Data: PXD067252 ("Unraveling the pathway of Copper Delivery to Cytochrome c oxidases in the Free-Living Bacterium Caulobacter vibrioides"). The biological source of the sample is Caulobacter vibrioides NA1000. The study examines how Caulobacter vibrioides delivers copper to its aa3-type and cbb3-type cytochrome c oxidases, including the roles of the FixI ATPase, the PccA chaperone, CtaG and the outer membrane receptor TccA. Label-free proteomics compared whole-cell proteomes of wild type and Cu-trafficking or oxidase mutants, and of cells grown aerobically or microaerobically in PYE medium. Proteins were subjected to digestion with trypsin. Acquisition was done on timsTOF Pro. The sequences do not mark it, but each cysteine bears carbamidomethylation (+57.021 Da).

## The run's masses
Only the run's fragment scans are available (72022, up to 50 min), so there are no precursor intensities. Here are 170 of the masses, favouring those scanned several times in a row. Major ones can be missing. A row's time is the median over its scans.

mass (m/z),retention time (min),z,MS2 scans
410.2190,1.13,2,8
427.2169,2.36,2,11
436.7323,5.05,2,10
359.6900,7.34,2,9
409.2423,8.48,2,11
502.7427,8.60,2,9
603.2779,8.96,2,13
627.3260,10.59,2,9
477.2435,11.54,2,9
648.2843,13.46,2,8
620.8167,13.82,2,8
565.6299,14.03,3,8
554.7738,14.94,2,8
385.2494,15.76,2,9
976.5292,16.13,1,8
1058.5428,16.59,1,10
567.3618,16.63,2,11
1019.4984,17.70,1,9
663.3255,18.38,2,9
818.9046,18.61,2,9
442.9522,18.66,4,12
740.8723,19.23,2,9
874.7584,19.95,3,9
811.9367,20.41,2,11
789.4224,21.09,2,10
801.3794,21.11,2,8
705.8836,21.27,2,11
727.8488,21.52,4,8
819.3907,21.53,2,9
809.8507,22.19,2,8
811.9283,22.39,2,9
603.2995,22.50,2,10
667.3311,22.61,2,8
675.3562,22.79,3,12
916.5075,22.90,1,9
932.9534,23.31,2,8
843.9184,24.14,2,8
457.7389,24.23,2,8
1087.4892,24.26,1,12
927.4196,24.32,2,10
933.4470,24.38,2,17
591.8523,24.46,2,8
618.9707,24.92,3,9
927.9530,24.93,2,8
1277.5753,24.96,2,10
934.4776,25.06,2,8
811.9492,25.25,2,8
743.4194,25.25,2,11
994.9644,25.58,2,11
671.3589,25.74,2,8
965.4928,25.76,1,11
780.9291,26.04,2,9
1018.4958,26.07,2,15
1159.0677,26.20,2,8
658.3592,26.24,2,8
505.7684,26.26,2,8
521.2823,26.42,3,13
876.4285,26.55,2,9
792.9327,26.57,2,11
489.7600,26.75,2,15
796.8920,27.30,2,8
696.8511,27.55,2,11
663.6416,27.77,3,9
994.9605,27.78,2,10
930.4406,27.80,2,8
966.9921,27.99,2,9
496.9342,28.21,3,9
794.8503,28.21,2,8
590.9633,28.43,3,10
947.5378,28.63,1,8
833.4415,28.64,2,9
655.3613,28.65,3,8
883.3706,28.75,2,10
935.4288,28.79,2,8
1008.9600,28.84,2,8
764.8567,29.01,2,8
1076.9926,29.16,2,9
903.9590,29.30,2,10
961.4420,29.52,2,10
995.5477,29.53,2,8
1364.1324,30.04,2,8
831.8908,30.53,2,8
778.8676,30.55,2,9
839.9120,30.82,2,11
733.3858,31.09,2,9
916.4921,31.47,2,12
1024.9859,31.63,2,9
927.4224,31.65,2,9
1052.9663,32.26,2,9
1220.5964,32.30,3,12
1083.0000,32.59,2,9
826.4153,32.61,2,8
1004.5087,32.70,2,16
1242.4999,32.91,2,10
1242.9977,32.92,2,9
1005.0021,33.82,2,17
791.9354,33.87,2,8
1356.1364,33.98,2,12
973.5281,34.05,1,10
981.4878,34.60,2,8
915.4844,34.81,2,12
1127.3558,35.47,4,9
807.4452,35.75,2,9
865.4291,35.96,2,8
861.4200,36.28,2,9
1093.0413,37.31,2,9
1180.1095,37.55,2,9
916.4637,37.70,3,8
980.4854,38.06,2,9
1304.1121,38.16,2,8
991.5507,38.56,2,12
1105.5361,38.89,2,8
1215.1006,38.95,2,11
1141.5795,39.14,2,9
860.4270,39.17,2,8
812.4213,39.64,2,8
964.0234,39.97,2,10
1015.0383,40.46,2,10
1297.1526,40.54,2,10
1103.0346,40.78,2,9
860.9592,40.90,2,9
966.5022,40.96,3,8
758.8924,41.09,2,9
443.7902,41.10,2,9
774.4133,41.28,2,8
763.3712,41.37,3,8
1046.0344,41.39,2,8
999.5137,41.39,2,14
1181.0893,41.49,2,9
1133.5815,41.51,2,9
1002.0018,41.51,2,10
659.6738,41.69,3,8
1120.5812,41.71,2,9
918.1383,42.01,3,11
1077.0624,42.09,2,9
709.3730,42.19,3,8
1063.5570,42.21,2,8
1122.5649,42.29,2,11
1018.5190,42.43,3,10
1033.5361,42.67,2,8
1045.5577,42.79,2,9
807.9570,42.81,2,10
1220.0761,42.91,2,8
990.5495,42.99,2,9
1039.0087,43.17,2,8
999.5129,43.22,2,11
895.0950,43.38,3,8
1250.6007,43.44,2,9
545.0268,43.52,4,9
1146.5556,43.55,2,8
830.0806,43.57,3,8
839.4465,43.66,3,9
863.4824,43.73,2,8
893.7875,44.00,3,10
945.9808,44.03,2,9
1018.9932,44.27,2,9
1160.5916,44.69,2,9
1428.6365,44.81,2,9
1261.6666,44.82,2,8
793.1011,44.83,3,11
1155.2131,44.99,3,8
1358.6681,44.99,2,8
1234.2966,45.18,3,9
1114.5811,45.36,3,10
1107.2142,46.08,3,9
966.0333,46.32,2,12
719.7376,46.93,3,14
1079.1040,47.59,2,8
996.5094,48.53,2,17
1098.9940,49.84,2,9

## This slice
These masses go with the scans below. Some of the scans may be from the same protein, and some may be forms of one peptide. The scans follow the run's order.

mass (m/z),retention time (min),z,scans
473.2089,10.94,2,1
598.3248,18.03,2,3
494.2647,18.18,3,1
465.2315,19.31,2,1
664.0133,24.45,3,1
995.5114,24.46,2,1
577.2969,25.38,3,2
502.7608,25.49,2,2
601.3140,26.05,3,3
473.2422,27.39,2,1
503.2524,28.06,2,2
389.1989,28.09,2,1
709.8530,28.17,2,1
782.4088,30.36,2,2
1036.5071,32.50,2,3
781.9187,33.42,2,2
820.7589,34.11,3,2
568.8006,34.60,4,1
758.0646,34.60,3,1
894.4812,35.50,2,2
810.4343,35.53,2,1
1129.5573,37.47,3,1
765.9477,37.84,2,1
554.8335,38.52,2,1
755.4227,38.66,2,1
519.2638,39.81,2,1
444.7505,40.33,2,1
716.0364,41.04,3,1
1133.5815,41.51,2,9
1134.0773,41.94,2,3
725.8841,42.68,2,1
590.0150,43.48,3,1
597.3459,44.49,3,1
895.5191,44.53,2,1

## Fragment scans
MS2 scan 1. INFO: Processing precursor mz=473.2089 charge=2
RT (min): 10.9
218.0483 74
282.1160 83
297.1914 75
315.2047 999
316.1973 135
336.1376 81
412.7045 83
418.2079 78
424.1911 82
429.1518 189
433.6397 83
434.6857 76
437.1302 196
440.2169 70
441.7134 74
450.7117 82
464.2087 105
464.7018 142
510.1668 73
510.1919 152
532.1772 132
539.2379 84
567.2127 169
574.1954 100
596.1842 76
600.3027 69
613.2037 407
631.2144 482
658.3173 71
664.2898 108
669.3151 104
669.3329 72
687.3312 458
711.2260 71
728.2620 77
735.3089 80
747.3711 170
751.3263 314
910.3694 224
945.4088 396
Assigned peaks:
315.2047,y_3 +PAK
664.2898,y_6 +M[+15.9949]SD
751.3263,y_7 +S
282.1160,b_3 +GHS
429.1518,b_4 +M[+15.9949]
631.2144,b_6 +SD
728.2620,b_7 +P
297.1914,y_3-H2O
687.3312,y_7-CH4SO
567.2127,b_6-CH4SO
613.2037,b_6-H2O
464.2087,p-H2O^2+
464.7018,p-NH3^2+
945.4088,p
437.1302,int SM[+15.9949]SD
Shortlist:
1) GHSM[+15.9949]SDPAK	99%
From: Pyruvate dehydrogenase E1 component subunit alpha (pdhA, A0A0H3C8U6)

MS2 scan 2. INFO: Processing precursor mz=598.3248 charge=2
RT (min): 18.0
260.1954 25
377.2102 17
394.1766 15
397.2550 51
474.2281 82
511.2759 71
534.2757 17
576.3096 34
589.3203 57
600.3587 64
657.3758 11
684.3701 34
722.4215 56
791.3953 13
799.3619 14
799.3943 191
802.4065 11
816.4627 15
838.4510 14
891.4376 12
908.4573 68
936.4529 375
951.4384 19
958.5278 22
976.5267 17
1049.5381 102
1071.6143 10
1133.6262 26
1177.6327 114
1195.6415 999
Assigned peaks:
260.1954,y_2 +IK
397.2550,y_3 +H
722.4215,y_6 +PID
474.2281,b_4
684.3701,b_6 +PI
799.3943,b_7 +D
936.4529,b_8 +H
1049.5381,b_9 +I
976.5267,y_8-NH3
908.4573,a_8
589.3203,p-H2O^2+
1195.6415,p
576.3096,int PIDHI
Shortlist:
1) TTRDPIDHIK	99%
From: Pyruvate dehydrogenase E1 component subunit alpha (pdhA, A0A0H3C8U6)

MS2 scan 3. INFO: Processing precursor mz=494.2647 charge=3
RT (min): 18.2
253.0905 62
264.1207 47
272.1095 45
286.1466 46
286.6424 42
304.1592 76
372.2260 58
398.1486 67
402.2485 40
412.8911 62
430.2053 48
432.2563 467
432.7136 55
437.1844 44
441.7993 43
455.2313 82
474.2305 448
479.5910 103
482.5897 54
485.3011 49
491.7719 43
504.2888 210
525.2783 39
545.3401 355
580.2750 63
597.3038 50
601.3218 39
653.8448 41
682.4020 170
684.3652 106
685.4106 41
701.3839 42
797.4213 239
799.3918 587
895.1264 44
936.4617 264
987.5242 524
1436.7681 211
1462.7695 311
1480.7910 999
Relative to scan 2, this peptide measures about 285.14 Da heavier. Recurring here: that scan's b_4, b_6, b_7 and b_8. Shifted by that mass: scan 2's y_2 to 545.3401 (y_4 here), y_3 to 682.4020 (y_5 here).
Assigned peaks:
304.1592,y_2 +ER
432.2563,y_3 +K
545.3401,y_4 +I
682.4020,y_5 +H
797.4213,y_6 +D
504.2888,y_8^2+ +PI
474.2305,b_4
286.1466,b_5^2+ +P
684.3652,b_6 +I
799.3918,b_7 +D
936.4617,b_8 +H
525.2783,b_9^2+ +I
653.8448,b_11^2+ +KE
1480.7910,p
253.0905,int DH
Shortlist:
1) TTRDPIDHIKER	99%
From: Pyruvate dehydrogenase E1 component subunit alpha (pdhA, A0A0H3C8U6)

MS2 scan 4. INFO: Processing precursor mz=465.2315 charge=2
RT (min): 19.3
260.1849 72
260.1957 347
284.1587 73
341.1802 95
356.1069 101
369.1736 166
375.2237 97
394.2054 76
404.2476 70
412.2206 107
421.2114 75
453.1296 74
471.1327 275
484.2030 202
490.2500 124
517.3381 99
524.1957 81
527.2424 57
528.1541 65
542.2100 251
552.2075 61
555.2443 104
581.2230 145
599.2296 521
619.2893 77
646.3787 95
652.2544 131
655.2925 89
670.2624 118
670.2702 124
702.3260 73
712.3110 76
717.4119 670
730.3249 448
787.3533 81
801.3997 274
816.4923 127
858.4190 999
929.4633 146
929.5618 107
Assigned peaks:
260.1957,y_2 +LK
375.2237,y_3 +D
490.2500,y_4 +D
619.2893,y_5 +E
702.3260,y_6 +T[-18.0106]
801.3997,y_7 +V
858.4190,y_8 +G
555.2443,b_6
670.2702,b_7 +D
652.2544,b_7-H2O
527.2424,a_6
369.1736,int GVT[-18.0106]E
Shortlist:
1) AGVT[-18.0106]EDDLK	85%
2) none of these	15%
From: Pyruvate dehydrogenase E1 component subunit alpha (pdhA, A0A0H3C8U6)

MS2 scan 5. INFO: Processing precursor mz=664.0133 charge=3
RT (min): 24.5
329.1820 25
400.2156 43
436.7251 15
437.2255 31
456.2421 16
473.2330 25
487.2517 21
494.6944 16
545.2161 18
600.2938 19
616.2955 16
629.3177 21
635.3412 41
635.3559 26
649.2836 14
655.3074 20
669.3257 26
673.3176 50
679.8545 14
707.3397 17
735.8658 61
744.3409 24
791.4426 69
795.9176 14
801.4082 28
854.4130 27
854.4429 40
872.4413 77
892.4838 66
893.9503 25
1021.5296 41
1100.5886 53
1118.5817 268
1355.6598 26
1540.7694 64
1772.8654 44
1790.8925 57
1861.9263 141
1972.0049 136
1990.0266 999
Assigned peaks:
635.3559,y_6
791.4426,y_8 +GV
892.4838,y_9 +T
1021.5296,y_10 +E
1118.5817,y_11 +P
795.9176,y_16^2+
1790.8925,y_18 +EA
1861.9263,y_19 +A
329.1820,b_3 +KAE
400.2156,b_4 +A
487.2517,b_5 +S
616.2955,b_6 +E
673.3176,b_7 +G
801.4082,b_8 +K
872.4413,b_9 +A
436.7251,b_9^2+
600.2938,b_12^2+ +PET
1355.6598,b_14 +GV
1540.7694,b_16 +NA
893.9503,b_18^2+ +FV
1100.5886,y_11-H2O
1772.8654,y_18-H2O
655.3074,b_7-H2O
854.4429,b_9-H2O
669.3257,b_14-H2O^2+
1990.0266,p
Shortlist:
1) KAEASEGKAPETGVNAFVGK	99%
From: Pyruvate dehydrogenase E1 component subunit alpha (pdhA, A0A0H3C8U6)

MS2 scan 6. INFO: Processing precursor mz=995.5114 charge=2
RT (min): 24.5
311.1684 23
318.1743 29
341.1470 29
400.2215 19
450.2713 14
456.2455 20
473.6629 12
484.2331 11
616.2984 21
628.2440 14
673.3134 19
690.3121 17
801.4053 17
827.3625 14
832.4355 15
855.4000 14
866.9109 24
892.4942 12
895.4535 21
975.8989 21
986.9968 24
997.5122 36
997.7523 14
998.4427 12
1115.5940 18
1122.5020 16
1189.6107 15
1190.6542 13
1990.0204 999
The same neutral mass as scan 5, in a different charge state and at about the same time. Recurring here: that scan's b_4, b_6, b_7, b_8 and y_9.
Assigned peaks:
450.2713,y_4
892.4942,y_9
1189.6107,y_12 +APE
400.2215,b_4
616.2984,b_6 +SE
673.3134,b_7 +G
801.4053,b_8 +K
311.1684,b_3-H2O
986.9968,p-NH3^2+
1990.0204,p
Shortlist:
1) KAEASEGKAPETGVNAFVGK	90%
From: Pyruvate dehydrogenase E1 component subunit alpha (pdhA, A0A0H3C8U6)

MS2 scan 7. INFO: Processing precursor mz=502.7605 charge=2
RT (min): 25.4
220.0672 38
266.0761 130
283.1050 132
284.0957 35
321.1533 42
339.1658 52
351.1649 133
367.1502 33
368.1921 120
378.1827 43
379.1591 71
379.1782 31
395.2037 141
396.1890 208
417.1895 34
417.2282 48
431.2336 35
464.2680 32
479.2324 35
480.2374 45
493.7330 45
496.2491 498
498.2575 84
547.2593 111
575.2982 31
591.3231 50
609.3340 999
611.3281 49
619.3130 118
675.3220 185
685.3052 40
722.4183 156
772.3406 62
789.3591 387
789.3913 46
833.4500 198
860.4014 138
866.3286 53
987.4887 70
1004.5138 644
Assigned peaks:
395.2037,y_3 +GYR
496.2491,y_4 +T
609.3340,y_5 +I
722.4183,y_6 +I
283.1050,b_3 +GD[-18.0106]Q
396.1890,b_4 +I
321.1533,y_2-NH3
479.2324,y_4-NH3
591.3231,y_5-H2O
833.4500,y_7-NH3
417.2282,y_7-NH3^2+
266.0761,b_3-NH3
378.1827,b_4-H2O
379.1591,b_4-NH3
368.1921,a_4
1004.5138,p
339.1658,int D[-18.0106]QI
Shortlist:
1) GD[-18.0106]QIITGYR	90%
From: Pyruvate dehydrogenase E1 component subunit alpha (pdhA, A0A0H3C8U6)

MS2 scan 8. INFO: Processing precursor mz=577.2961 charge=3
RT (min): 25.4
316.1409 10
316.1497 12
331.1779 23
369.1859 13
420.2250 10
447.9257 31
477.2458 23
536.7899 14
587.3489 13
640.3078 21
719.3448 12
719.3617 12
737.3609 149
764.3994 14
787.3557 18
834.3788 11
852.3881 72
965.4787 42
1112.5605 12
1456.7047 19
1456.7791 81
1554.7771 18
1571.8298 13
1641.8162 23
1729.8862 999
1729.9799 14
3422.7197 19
Assigned peaks:
587.3489,y_5
536.7899,y_9^2+
1456.7791,y_12 +DRL
1571.8298,y_13 +D
787.3557,b_7
1456.7047,b_13
1554.7771,y_13-NH3
1641.8162,y_14-NH3
640.3078,b_6-H2O
1729.8862,p
Shortlist:
1) ASDDRLEAERLEAVR	90%
From: histidine kinase (CCNA_03675, A0A0H3CCT3)

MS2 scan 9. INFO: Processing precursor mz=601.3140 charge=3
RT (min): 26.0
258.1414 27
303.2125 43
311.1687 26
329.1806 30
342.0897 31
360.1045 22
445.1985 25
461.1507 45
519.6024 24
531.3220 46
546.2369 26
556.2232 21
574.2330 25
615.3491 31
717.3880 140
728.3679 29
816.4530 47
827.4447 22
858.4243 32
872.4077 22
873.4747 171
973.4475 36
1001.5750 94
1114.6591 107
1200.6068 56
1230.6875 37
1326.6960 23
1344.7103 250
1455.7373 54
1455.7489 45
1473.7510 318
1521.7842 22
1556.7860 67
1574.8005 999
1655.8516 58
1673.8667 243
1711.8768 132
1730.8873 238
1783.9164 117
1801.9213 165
Compared with scan 4, this peptide measures about 872.47 Da heavier. Shifted by that mass: that scan's y_6 to 1574.8005 (y_14 here), y_7 to 1673.8667 (y_15 here), y_8 to 1730.8873 (y_16 here).
Assigned peaks:
303.2125,y_2 +KR
531.3220,y_4 +EV
717.3880,y_6 +DA
816.4530,y_7 +V
873.4747,y_8 +G
1001.5750,y_9 +K
1114.6591,y_10 +L
615.3491,y_11^2+ +D
1344.7103,y_12 +D
1473.7510,y_13 +E
1574.8005,y_14 +T
1673.8667,y_15 +V
1730.8873,y_16 +G
329.1806,b_4
1326.6960,y_12-H2O
1455.7489,y_13-H2O
728.3679,y_13-H2O^2+
1556.7860,y_14-H2O
1655.8516,y_15-H2O
311.1687,b_4-H2O
1801.9213,p
342.0897,int EDD-H2O
360.1045,int EDD
461.1507,int TEDD
Shortlist:
1) AGVTEDDLKGVDAEVKR	99%
From: Pyruvate dehydrogenase E1 component subunit alpha (pdhA, A0A0H3C8U6)

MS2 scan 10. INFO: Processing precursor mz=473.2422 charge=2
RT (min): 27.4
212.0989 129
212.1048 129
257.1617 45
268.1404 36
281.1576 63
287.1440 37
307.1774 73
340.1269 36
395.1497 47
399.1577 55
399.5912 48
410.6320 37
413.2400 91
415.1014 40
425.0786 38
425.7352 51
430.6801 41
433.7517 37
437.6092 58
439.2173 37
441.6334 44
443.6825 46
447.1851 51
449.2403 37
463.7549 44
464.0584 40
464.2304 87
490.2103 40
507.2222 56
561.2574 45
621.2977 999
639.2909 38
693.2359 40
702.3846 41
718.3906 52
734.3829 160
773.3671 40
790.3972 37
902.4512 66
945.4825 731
Assigned peaks: no assignments
Shortlist: unassigned

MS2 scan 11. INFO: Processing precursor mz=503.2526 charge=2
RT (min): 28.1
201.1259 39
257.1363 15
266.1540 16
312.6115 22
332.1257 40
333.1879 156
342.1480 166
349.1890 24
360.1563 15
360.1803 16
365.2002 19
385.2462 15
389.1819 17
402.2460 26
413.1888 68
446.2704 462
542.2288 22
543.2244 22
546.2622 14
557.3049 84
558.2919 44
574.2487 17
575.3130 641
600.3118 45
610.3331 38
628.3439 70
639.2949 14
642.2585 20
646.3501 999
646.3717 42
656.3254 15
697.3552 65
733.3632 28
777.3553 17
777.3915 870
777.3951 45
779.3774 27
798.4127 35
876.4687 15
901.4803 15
Assigned peaks:
333.1879,y_3 +TGR
446.2704,y_4 +L
575.3130,y_5 +E
646.3501,y_6 +A
777.3915,y_7 +M
876.4687,y_8 +V
360.1563,b_3 +EVM
557.3049,y_5-H2O
558.2919,y_5-NH3
628.3439,y_6-H2O
342.1480,b_3-H2O
413.1888,b_4-H2O
542.2288,b_5-H2O
201.1259,a_2
332.1257,int MAE
Shortlist:
1) EVMAELTGR	99%
From: Pyruvate dehydrogenase E1 component subunit alpha (pdhA, A0A0H3C8U6)

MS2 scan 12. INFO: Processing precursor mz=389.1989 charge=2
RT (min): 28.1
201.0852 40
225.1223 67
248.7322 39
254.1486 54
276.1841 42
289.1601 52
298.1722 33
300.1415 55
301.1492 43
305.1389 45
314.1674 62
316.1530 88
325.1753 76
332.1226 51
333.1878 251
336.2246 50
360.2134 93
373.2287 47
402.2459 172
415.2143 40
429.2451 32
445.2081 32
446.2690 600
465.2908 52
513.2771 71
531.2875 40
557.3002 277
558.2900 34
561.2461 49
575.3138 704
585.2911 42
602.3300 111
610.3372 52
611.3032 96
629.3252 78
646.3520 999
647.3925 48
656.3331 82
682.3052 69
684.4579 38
Against scan 11, this peptide measures about 228.11 Da lighter. Recurring here: that scan's y_3, y_4, y_5 and y_6.
Assigned peaks:
333.1878,y_3 +TGR
446.2690,y_4 +L
575.3138,y_5 +E
646.3520,y_6 +A
332.1226,b_3 +MAE
445.2081,b_4 +L
429.2451,y_4-NH3
557.3002,y_5-H2O
558.2900,y_5-NH3
629.3252,y_6-NH3
201.0852,int AE
314.1674,int AEL
415.2143,int AELT
Shortlist:
1) MAELTGR	98%
From: Pyruvate dehydrogenase E1 component subunit alpha (pdhA, A0A0H3C8U6)

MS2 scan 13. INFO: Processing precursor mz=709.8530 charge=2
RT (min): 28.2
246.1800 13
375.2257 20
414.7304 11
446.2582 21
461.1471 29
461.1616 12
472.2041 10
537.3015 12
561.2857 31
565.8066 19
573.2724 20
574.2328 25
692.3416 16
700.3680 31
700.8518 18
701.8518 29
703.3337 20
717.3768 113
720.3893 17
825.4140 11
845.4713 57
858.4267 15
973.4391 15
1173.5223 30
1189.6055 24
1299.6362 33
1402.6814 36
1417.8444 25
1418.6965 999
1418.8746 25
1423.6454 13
Assigned peaks:
246.1800,y_2 +VK
375.2257,y_3 +E
446.2582,y_4 +A
561.2857,y_5 +D
717.3768,y_7 +GV
845.4713,y_8 +K
537.3015,y_10^2+ +DL
461.1471,b_4
574.2328,b_5 +L
858.4267,b_8 +KGV
973.4391,b_9 +D
1173.5223,b_11 +AE
414.7304,y_8-NH3^2+
1299.6362,y_12-H2O
700.8518,p-H2O^2+
1418.6965,p
Shortlist:
1) TEDDLKGVDAEVK	99%
From: Pyruvate dehydrogenase E1 component subunit alpha (pdhA, A0A0H3C8U6)

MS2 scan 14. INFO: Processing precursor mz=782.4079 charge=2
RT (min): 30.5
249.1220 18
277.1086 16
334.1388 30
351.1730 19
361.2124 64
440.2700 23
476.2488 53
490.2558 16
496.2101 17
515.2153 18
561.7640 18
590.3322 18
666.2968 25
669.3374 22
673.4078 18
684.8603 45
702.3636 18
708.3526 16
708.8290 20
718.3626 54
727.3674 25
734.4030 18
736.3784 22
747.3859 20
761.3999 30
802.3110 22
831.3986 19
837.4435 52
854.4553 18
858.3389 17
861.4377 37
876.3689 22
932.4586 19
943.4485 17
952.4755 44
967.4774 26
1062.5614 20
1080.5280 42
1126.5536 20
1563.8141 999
Assigned peaks:
361.2124,y_3 +SVR
476.2488,y_4 +N[+0.9840]
837.4435,y_7 +TFL
952.4755,y_8 +D
1080.5280,y_9 +Q
718.3626,y_12^2+ +QNL
727.3674,b_6
1563.8141,p
Shortlist:
1) KQNLQDTFLN[+0.9840]SVR	98%
From: RNA-binding protein Hfq (hfq, B8GW92)

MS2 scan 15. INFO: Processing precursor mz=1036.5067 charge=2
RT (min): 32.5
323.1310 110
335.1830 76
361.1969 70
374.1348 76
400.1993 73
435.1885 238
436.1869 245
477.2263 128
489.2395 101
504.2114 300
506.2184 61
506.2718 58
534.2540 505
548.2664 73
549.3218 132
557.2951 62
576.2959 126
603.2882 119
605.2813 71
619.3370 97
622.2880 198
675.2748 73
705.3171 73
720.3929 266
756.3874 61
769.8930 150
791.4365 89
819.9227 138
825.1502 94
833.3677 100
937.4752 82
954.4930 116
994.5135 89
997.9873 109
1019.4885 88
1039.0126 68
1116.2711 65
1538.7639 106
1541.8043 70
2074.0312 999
Assigned peaks: no assignments
Shortlist: unassigned

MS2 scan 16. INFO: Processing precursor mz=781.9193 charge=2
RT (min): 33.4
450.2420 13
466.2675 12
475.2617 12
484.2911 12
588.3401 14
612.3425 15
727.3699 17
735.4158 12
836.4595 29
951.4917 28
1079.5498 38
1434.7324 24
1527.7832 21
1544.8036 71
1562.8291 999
Against scan 14, this peptide measures about 0.98 Da lighter. Recurring here: scan 14's b_6. Moved by the same mass: that scan's y_4 to 475.2617, y_7 to 836.4595, y_8 to 951.4917, y_9 to 1079.5498.
Assigned peaks:
475.2617,y_4
588.3401,y_5 +L
735.4158,y_6 +F
836.4595,y_7 +T
951.4917,y_8 +D
1079.5498,y_9 +Q
1434.7324,y_12 +QNL
484.2911,b_4
612.3425,b_5 +Q
727.3699,b_6 +D
1562.8291,p
Shortlist:
1) KQNLQDTFLNSVR	99%
From: RNA-binding protein Hfq (hfq, B8GW92)

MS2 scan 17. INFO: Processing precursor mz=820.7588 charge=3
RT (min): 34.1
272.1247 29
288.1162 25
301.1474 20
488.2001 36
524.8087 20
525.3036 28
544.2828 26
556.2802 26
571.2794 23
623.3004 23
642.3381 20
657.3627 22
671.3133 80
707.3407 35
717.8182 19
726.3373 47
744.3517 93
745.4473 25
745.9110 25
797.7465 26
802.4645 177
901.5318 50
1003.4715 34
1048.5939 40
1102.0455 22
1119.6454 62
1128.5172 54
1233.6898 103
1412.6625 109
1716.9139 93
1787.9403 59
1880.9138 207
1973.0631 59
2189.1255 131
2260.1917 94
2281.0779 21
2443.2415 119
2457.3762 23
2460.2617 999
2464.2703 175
Assigned peaks:
745.4473,y_6
802.4645,y_7 +G
901.5318,y_8 +V
1048.5939,y_9 +F
524.8087,y_9^2+
1119.6454,y_10 +A
1233.6898,y_11 +N
745.9110,y_14^2+ +TGV
1716.9139,y_16 +PE
1787.9403,y_17 +A
1973.0631,y_19 +GK
2189.1255,y_21 +SE
2260.1917,y_22 +A
272.1247,b_3 +AEA
488.2001,b_5 +SE
744.3517,b_8 +GKA
1128.5172,b_12
671.3133,b_14^2+ +VN
1412.6625,b_15 +A
726.3373,b_8-H2O
2460.2617,p
288.1162,int EAS
301.1474,int GKD
Shortlist:
1) AEASEGKAPETGVNAFVGKDELLK	99%
From: Pyruvate dehydrogenase E1 component subunit alpha (pdhA, A0A0H3C8U6)

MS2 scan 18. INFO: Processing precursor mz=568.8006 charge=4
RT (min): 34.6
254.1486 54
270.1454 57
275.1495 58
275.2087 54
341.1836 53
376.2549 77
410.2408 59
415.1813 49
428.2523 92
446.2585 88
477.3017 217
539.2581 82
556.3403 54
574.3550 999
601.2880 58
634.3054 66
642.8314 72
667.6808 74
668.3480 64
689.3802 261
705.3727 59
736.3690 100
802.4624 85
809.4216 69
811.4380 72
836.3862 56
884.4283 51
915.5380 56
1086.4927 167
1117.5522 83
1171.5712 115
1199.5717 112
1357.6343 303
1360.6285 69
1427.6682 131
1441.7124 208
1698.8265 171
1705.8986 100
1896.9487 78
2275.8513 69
Assigned peaks:
275.2087,y_2 +KK
376.2549,y_3 +T
477.3017,y_4 +T
574.3550,y_5 +P
689.3802,y_6 +D
802.4624,y_7 +L
667.6808,y_18^3+
705.3727,y_19^3+ +L
1357.6343,b_13
1698.8265,b_16 +LLD
556.3403,y_5-H2O
254.1486,b_3-H2O
341.1836,b_4-H2O
415.1813,int DPTT
428.2523,int PTTK
Shortlist:
1) ASLSADHKPTFSDLLDPTTKK	90%
From: Glucose/fructose transport protein (CCNA_00857, A0A0H3C6H3)

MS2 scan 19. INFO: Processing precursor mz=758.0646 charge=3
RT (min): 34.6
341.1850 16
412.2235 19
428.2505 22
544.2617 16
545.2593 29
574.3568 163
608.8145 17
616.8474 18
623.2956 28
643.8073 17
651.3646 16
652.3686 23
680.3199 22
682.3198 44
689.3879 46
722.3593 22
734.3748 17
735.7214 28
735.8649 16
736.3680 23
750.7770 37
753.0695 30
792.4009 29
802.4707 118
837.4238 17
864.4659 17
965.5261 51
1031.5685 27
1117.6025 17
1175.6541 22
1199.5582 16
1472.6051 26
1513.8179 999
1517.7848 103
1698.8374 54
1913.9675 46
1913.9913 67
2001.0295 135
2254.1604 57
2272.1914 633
The same neutral mass as scan 18, in a different charge state and at about the same time. Recurring here: scan 18's b_16, y_5, y_6 and y_7.
Assigned peaks:
574.3568,y_5
689.3879,y_6 +D
802.4707,y_7 +L
1117.6025,y_10 +SDL
864.4659,y_15^2+
1913.9913,y_17 +AD
2001.0295,y_18 +S
545.2593,b_6
682.3198,b_7 +H
735.8649,b_14^2+
792.4009,b_15^2+ +L
1698.8374,b_16 +D
341.1850,b_4-H2O
412.2235,b_5-H2O
2272.1914,p
428.2505,int PTTK
736.3680,b_14^2+ 13C
Shortlist:
1) ASLSADHKPTFSDLLDPTTKK	90%
From: Glucose/fructose transport protein (CCNA_00857, A0A0H3C6H3)

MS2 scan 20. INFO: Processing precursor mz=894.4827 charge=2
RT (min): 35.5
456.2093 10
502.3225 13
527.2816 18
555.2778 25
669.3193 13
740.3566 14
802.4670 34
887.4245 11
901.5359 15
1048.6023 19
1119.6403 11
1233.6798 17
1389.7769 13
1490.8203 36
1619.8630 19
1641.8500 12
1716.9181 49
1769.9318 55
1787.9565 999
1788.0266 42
Relative to scan 17, the neutral mass is about 672.30 Da lighter. Shared peaks include scan 17's y_7, y_8, y_9, y_10, y_11 and y_16. Moved by the same mass: that scan's b_12 to 456.2093 (b_5 here), b_15 to 740.3566 (b_8 here).
Assigned peaks:
502.3225,y_4
802.4670,y_7 +GKD
901.5359,y_8 +V
1048.6023,y_9 +F
1119.6403,y_10 +A
1233.6798,y_11 +N
1389.7769,y_13 +GV
1490.8203,y_14 +T
1619.8630,y_15 +E
1716.9181,y_16 +P
456.2093,b_5
555.2778,b_6 +V
669.3193,b_7 +N
740.3566,b_8 +A
887.4245,b_9 +F
1641.8500,b_16
527.2816,a_6
1787.9565,p
Shortlist:
1) APETGVNAFVGKDELLK	99%
From: Pyruvate dehydrogenase E1 component subunit alpha (pdhA, A0A0H3C8U6)

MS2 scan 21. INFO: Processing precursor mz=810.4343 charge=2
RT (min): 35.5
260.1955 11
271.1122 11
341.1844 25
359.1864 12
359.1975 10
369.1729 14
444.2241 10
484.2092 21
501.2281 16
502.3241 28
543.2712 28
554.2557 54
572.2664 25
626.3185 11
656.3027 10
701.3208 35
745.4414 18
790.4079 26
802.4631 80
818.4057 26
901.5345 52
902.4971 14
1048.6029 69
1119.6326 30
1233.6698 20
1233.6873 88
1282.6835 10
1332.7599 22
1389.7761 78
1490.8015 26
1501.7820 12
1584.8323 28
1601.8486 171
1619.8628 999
Compared with scan 20, the neutral mass is about 168.10 Da lighter. Shared peaks include that scan's y_4, y_7, y_8, y_9, y_10, y_11, y_13 and y_14. Shifted by that mass: that scan's b_7 to 501.2281 (b_5 here), b_8 to 572.2664 (b_6 here).
Assigned peaks:
260.1955,y_2 +LK
502.3241,y_4 +EL
745.4414,y_6 +KD
802.4631,y_7 +G
901.5345,y_8 +V
1048.6029,y_9 +F
1119.6326,y_10 +A
1233.6873,y_11 +N
1332.7599,y_12 +V
1389.7761,y_13 +G
1490.8015,y_14 +T
501.2281,b_5
572.2664,b_6 +A
818.4057,b_8 +FV
369.1729,b_4-H2O
484.2092,b_5-NH3
554.2557,b_6-H2O
701.3208,b_7-H2O
790.4079,a_8
1619.8628,p
Shortlist:
1) ETGVNAFVGKDELLK	99%
From: Pyruvate dehydrogenase E1 component subunit alpha (pdhA, A0A0H3C8U6)

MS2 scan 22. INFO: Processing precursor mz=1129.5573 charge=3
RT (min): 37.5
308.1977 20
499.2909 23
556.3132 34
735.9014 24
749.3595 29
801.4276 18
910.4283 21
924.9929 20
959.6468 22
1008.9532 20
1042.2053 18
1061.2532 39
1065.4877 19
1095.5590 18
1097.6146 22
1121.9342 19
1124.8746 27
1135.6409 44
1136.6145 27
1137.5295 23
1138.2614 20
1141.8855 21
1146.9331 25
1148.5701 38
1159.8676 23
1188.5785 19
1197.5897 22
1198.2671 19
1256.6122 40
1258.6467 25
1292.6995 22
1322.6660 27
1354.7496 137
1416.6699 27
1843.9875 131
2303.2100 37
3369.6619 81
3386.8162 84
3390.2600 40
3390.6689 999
Assigned peaks:
499.2909,y_5
556.3132,y_6 +G
1354.7496,y_14
1095.5590,y_21^2+
1197.5897,b_11
1065.4877,b_19^2+
Shortlist:
1) LDYDAAVQHLAPACEYTNPPPIGTVHGPAGVR	60%
2) none of these	40%
From: Limonene-1,2-epoxide hydrolase (CCNA_03056, A0A0H3CC86), if the peptide is right

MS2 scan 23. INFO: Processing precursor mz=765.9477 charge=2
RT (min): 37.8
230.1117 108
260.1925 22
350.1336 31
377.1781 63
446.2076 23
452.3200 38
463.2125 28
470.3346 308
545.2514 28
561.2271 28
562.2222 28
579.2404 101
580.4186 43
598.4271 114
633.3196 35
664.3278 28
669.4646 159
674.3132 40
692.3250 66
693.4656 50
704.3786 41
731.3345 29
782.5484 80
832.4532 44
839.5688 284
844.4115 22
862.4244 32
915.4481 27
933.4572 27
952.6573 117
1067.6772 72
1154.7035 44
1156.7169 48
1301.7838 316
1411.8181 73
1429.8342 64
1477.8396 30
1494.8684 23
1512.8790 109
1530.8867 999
Assigned peaks:
260.1925,y_2 +LK
470.3346,y_4 +PL
598.4271,y_5 +K
669.4646,y_6 +A
782.5484,y_7 +L
839.5688,y_8 +G
952.6573,y_9 +L
1067.6772,y_10 +D
1154.7035,y_11 +S
1301.7838,y_12 +F
1429.8342,y_13 +Q
230.1117,b_2 +TQ
377.1781,b_3 +F
579.2404,b_5 +SD
692.3250,b_6 +L
862.4244,b_8 +GL
933.4572,b_9 +A
452.3200,y_4-H2O
1411.8181,y_13-H2O
446.2076,b_4-H2O
561.2271,b_5-H2O
562.2222,b_5-NH3
674.3132,b_6-H2O
731.3345,b_7-H2O
844.4115,b_8-H2O
915.4481,b_9-H2O
664.3278,a_6
1530.8867,p
350.1336,int FSD
Shortlist:
1) TQFSDLGLAKPLLK	99%
From: DEAD-box ATP-dependent RNA helicase RhpA (CCNA_00878, A0A0H3C5T6)

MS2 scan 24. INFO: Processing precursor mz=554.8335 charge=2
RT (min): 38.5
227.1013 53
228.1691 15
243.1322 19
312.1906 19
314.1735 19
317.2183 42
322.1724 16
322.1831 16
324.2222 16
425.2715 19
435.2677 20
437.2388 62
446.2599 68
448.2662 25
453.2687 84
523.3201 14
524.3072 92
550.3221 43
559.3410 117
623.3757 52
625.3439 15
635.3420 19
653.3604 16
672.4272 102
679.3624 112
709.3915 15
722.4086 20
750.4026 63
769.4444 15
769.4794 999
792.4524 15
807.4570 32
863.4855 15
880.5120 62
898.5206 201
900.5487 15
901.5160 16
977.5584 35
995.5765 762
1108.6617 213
Assigned peaks:
317.2183,y_3 +AVK
446.2599,y_4 +E
559.3410,y_5 +L
672.4272,y_6 +L
769.4794,y_7 +P
898.5206,y_8 +E
995.5765,y_9 +P
437.2388,b_4
550.3221,b_5 +L
792.4524,b_7 +LE
863.4855,b_8 +A
228.1691,y_2-H2O
880.5120,y_8-H2O
977.5584,y_9-H2O
322.1724,b_3-H2O
312.1906,a_3
1108.6617,p
227.1013,int PE
243.1322,int LE
453.2687,int EPLL
524.3072,int PLLEA
623.3757,int PLLEAV
679.3624,int PEPLLE
Shortlist:
1) LPEPLLEAVK	99%
From: Antitoxin protein (CCNA_00521, A0A0H3C712)

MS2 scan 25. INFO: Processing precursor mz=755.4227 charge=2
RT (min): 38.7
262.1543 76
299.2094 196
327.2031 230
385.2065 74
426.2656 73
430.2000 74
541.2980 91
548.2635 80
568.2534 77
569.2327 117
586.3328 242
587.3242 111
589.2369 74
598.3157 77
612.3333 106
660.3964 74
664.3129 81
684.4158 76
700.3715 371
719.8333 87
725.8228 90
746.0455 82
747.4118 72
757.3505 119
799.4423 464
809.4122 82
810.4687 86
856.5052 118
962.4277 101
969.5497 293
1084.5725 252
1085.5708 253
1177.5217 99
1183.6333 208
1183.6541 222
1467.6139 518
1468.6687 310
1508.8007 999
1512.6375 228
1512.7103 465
Assigned peaks:
262.1543,y_2 +SR
586.3328,y_6
700.3715,y_7 +N
799.4423,y_8 +V
969.5497,y_10 +GI
1084.5725,y_11 +D
1183.6333,y_12 +V
327.2031,b_4
426.2656,b_5 +V
541.2980,b_6 +D
598.3157,b_7 +G
810.4687,b_9 +IV
299.2094,a_4
385.2065,int VDGI
1085.5708,y_11 13C
Shortlist:
1) GLGVVDGIVNGPGLSR	99%
From: histidine kinase (CCNA_03675, A0A0H3CCT3)

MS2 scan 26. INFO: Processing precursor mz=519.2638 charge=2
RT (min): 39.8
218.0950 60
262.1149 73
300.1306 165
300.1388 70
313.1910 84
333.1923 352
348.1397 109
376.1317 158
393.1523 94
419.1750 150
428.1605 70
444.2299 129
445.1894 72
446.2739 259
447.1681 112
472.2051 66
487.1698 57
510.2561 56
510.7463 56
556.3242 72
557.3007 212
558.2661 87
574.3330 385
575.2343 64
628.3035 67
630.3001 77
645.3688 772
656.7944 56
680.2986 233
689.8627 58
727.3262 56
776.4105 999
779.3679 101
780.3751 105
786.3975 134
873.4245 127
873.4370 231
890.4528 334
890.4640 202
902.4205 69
Assigned peaks:
333.1923,y_2 +WK
446.2739,y_3 +L
574.3330,y_4 +Q
645.3688,y_5 +A
776.4105,y_6 +M
890.4528,y_7 +N
262.1149,b_2 +FN
556.3242,y_4-H2O
557.3007,y_4-NH3
376.1317,b_3-NH3
447.1681,b_4-NH3
510.2561,p-H2O^2+
510.7463,p-NH3^2+
Shortlist:
1) FNMAQLWK	99%
From: Pyruvate dehydrogenase E1 component subunit alpha (pdhA, A0A0H3C8U6)

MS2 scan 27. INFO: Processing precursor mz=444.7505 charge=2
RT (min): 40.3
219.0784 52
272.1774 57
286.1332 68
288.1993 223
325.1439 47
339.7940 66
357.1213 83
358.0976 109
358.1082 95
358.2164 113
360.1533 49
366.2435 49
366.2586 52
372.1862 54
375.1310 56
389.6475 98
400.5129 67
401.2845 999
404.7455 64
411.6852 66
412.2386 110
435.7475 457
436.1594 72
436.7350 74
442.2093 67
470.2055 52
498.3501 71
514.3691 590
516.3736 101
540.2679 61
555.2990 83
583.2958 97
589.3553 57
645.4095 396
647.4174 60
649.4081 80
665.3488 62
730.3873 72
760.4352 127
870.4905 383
Assigned peaks:
288.1993,y_2 +IR
401.2845,y_3 +L
514.3691,y_4 +L
645.4095,y_5 +M
760.4352,y_6 +D
375.1310,b_3 +QDM
357.1213,b_3-H2O
358.1082,b_3-NH3
470.2055,b_4-H2O
435.7475,p-H2O^2+
358.2164,int MLL
Shortlist:
1) QDMLLIR	99%
From: Pyruvate dehydrogenase E1 component subunit alpha (pdhA, A0A0H3C8U6)

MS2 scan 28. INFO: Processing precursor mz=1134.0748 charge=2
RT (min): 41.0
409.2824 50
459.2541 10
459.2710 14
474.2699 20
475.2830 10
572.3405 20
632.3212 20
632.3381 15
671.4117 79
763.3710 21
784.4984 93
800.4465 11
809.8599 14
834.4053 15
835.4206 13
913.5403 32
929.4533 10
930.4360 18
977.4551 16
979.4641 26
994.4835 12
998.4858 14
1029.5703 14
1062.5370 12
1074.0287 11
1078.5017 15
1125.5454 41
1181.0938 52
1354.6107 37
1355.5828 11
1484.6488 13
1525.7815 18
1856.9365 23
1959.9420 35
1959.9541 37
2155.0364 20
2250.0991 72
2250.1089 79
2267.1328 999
Assigned peaks:
474.2699,y_4
632.3381,y_6 +GT
763.3710,y_7 +M
834.4053,y_8 +A
1125.5454,y_10 +QY
1354.6107,y_12 +NN[+0.9840]
979.4641,y_17^2+
409.2824,b_4
572.3405,b_5 +Y
671.4117,b_6 +V
784.4984,b_7 +I
913.5403,b_8 +E
2267.1328,p
Shortlist:
1) LPVVYVIENN[+0.9840]QYAMGTAVER	60%
2) LPVVYVIEN[+0.9840]NQYAMGTAVER	30%
The doubt is over which residue is modified.
From: Pyruvate dehydrogenase E1 component subunit alpha (pdhA, A0A0H3C8U6)

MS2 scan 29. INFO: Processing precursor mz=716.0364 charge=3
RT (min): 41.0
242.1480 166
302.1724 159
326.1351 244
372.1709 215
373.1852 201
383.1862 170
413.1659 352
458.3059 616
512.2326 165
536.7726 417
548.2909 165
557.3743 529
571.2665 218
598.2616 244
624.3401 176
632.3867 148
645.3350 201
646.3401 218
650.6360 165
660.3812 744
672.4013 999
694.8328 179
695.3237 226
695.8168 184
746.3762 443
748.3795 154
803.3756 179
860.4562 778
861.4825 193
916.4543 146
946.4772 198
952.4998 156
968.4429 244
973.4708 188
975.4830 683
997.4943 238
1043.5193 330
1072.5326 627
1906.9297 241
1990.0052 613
Assigned peaks:
458.3059,y_4
557.3743,y_5 +V
672.4013,y_6 +D
860.4562,y_8 +GM
975.4830,y_9 +D
695.3237,y_13^2+
1990.0052,y_18
660.3812,b_6
1072.5326,b_10
536.7726,b_10^2+
373.1852,b_4-H2O
632.3867,a_6
413.1659,int PGEE
512.2326,int PGEEV
Shortlist:
1) GVSFRIPGEEVDGMDVIAVR	90%
From: Pyruvate dehydrogenase E1 component subunit alpha (pdhA, A0A0H3C8U6)

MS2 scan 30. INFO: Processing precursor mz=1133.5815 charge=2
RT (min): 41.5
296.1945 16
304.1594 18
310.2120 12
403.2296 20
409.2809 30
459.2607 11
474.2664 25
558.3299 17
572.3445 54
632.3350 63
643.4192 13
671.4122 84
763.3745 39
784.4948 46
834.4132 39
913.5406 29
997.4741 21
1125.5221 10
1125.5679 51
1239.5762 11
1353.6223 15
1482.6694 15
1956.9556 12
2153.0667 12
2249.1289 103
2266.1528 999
Assigned peaks:
304.1594,y_2 +ER
403.2296,y_3 +V
474.2664,y_4 +A
632.3350,y_6 +GT
763.3745,y_7 +M
834.4132,y_8 +A
997.4741,y_9 +Y
1239.5762,y_11 +NQ
1353.6223,y_12 +N
1482.6694,y_13 +E
1956.9556,y_17
2153.0667,y_19 +PV
310.2120,b_3 +LPV
409.2809,b_4 +V
572.3445,b_5 +Y
671.4122,b_6 +V
784.4948,b_7 +I
913.5406,b_8 +E
643.4192,a_6
2266.1528,p
296.1945,int PVV
459.2607,int PVVY
558.3299,int PVVYV
Shortlist:
1) LPVVYVIENNQYAMGTAVER	99%
From: Pyruvate dehydrogenase E1 component subunit alpha (pdhA, A0A0H3C8U6)

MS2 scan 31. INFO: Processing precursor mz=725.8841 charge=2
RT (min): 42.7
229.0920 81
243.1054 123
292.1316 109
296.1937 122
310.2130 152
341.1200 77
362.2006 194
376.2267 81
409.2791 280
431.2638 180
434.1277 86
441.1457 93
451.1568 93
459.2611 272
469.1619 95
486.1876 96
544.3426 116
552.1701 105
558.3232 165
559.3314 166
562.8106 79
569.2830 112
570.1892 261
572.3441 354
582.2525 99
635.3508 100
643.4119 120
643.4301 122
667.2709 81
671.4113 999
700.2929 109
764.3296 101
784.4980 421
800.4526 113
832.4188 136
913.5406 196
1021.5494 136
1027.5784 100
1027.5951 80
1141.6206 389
Against scan 30, this peptide measures about 815.39 Da lighter. The peaks in common include that scan's b_3, b_4, b_5, b_6, b_7 and b_8. Moved by the same mass: scan 30's y_13 to 667.2709 (y_5 here).
Assigned peaks:
667.2709,y_5
310.2130,b_3 +LPV
409.2791,b_4 +V
572.3441,b_5 +Y
671.4113,b_6 +V
784.4980,b_7 +I
913.5406,b_8 +E
1027.5784,b_9 +N
1141.6206,b_10 +N
292.1316,y_2-H2O
229.0920,int NN
459.2611,int PVVY
Shortlist:
1) LPVVYVIENNQY	98%
From: Pyruvate dehydrogenase E1 component subunit alpha (pdhA, A0A0H3C8U6)

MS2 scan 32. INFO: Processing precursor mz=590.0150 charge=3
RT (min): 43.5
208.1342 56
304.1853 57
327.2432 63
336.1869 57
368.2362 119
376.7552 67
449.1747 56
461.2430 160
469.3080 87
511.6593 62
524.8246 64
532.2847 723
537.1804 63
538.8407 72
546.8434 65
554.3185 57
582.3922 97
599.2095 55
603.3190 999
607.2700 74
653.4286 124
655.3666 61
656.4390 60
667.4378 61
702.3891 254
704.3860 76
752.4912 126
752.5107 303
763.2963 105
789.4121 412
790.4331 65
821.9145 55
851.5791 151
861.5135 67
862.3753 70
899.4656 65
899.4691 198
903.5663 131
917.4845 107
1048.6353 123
Assigned peaks:
461.2430,y_4
532.2847,y_5 +A
603.3190,y_6 +A
702.3891,y_7 +V
789.4121,y_8 +S
917.4845,y_9 +Q
469.3080,b_4
582.3922,b_5 +L
653.4286,b_6 +A
752.5107,b_7 +V
376.7552,b_7^2+
851.5791,b_8 +V
899.4691,y_9-H2O
368.2362,b_7-NH3^2+
1048.6353,b_10-H2O
524.8246,b_10-H2O^2+
Shortlist:
1) IKNLLAVVQSVAAQSAR	90%
From: histidine kinase (CCNA_03675, A0A0H3CCT3)

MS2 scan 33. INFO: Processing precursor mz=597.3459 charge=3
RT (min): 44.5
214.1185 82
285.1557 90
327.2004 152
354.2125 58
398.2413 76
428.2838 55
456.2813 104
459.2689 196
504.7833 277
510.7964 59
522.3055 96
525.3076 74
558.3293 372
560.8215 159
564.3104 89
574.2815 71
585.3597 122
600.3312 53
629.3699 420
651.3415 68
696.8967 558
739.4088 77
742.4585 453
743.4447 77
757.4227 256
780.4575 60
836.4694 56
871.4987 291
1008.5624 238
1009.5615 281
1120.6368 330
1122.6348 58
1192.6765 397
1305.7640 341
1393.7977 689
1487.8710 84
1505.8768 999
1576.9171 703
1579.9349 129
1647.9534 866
Assigned peaks:
459.2689,y_4
558.3293,y_5 +V
629.3699,y_6 +A
742.4585,y_7 +L
871.4987,y_8 +E
1008.5624,y_9 +H
504.7833,y_9^2+
1192.6765,y_11 +AL
1305.7640,y_12 +L
696.8967,y_13^2+ +S
1505.8768,y_14 +L
1576.9171,y_15 +A
1647.9534,y_16 +A
214.1185,b_3 +AAA
285.1557,b_4 +A
398.2413,b_5 +L
1487.8710,y_14-H2O
780.4575,y_15-NH3^2+
327.2004,int AAAL
1009.5615,y_9 13C
Shortlist:
1) AAAALSLALHELAVNAVR	99%
From: histidine kinase (CCNA_03675, A0A0H3CCT3)

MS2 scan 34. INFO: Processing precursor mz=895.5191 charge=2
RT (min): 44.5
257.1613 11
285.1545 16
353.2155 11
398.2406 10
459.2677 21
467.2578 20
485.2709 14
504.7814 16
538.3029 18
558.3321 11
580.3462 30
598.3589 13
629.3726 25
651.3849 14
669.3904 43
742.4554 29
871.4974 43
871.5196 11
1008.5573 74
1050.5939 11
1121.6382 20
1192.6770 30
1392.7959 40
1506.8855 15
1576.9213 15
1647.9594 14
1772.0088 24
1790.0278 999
The same neutral mass as scan 33, in a different charge state and at about the same time. The peaks in common include that scan's y_6, y_7, y_8, y_9, y_9^2+, y_11, y_15 and y_16.
Assigned peaks:
459.2677,y_4
558.3321,y_5 +V
629.3726,y_6 +A
742.4554,y_7 +L
871.4974,y_8 +E
1008.5573,y_9 +H
504.7814,y_9^2+
1121.6382,y_10 +L
1192.6770,y_11 +A
1392.7959,y_13 +SL
1576.9213,y_15 +AL
1647.9594,y_16 +A
285.1545,b_4
398.2406,b_5 +L
485.2709,b_6 +S
598.3589,b_7 +L
669.3904,b_8 +A
257.1613,y_2-NH3
467.2578,b_6-H2O
580.3462,b_7-H2O
651.3849,b_8-H2O
1790.0278,p
Shortlist:
1) AAAALSLALHELAVNAVR	99%
From: histidine kinase (CCNA_03675, A0A0H3CCT3)

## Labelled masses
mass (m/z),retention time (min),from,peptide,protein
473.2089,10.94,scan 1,GHSM[+15.9949]SDPAK,pdhA
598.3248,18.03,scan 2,TTRDPIDHIK,pdhA
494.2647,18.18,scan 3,TTRDPIDHIKER,pdhA
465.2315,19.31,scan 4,AGVT[-18.0106]EDDLK,pdhA
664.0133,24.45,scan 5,KAEASEGKAPETGVNAFVGK,pdhA
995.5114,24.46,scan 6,KAEASEGKAPETGVNAFVGK,pdhA
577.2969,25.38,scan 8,ASDDRLEAERLEAVR,histidine kinase (A0A0H3CCT3)
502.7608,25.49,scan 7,GD[-18.0106]QIITGYR,pdhA
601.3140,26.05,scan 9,AGVTEDDLKGVDAEVKR,pdhA
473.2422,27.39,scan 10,unlabelled,-
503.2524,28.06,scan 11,EVMAELTGR,pdhA
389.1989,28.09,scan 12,MAELTGR,pdhA
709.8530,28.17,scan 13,TEDDLKGVDAEVK,pdhA
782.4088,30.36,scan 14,KQNLQDTFLN[+0.9840]SVR,hfq
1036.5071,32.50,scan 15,unlabelled,-
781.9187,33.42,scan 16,KQNLQDTFLNSVR,hfq
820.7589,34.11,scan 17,AEASEGKAPETGVNAFVGKDELLK,pdhA
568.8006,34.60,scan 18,ASLSADHKPTFSDLLDPTTKK,Glucose/fructose transport protein (A0A0H3C6H3)
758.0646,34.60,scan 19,ASLSADHKPTFSDLLDPTTKK,Glucose/fructose transport protein (A0A0H3C6H3)
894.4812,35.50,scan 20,APETGVNAFVGKDELLK,pdhA
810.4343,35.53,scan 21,ETGVNAFVGKDELLK,pdhA
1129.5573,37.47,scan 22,LDYDAAVQHLAPACEYTNPPPIGTVHGPAGVR (uncertain),"Limonene-1,2-epoxide hydrolase (A0A0H3CC86), if the peptide is right"
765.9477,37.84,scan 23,TQFSDLGLAKPLLK,DEAD-box ATP-dependent RNA helicase RhpA (A0A0H3C5T6)
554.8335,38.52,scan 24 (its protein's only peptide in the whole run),LPEPLLEAVK,Antitoxin protein (A0A0H3C712) (rests on one peptide)
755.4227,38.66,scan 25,GLGVVDGIVNGPGLSR,histidine kinase (A0A0H3CCT3)
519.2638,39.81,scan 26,FNMAQLWK,pdhA
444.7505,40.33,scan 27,QDMLLIR,pdhA
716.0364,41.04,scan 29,GVSFRIPGEEVDGMDVIAVR,pdhA
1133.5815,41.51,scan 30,LPVVYVIENNQYAMGTAVER,pdhA
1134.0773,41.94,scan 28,LPVVYVIENN[+0.9840]QYAMGTAVER (site uncertain),pdhA
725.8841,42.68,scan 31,LPVVYVIENNQY,pdhA
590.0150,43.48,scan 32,IKNLLAVVQSVAAQSAR,histidine kinase (A0A0H3CCT3)
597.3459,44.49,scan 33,AAAALSLALHELAVNAVR,histidine kinase (A0A0H3CCT3)
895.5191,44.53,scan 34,AAAALSLALHELAVNAVR,histidine kinase (A0A0H3CCT3)

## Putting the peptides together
- Scans 1, 2, 3, 4, 5, 6, 7, 9, 11, 12, 13, 17, 20, 21, 26, 27, 28, 29, 30 and 31: 18 peptides of Pyruvate dehydrogenase E1 component subunit alpha (pdhA, A0A0H3C8U6). These scans cover residues 6-30, 33-39, 78-86, 100-108, 177-204, 215-234, 262-270, 282-293 and 297-313 of its 343 residues.
- Scans 8, 25, 32, 33 and 34: 4 peptides of histidine kinase (CCNA_03675, A0A0H3CCT3). These scans cover residues 7-37, 287-303 and 368-385 of its 612 residues.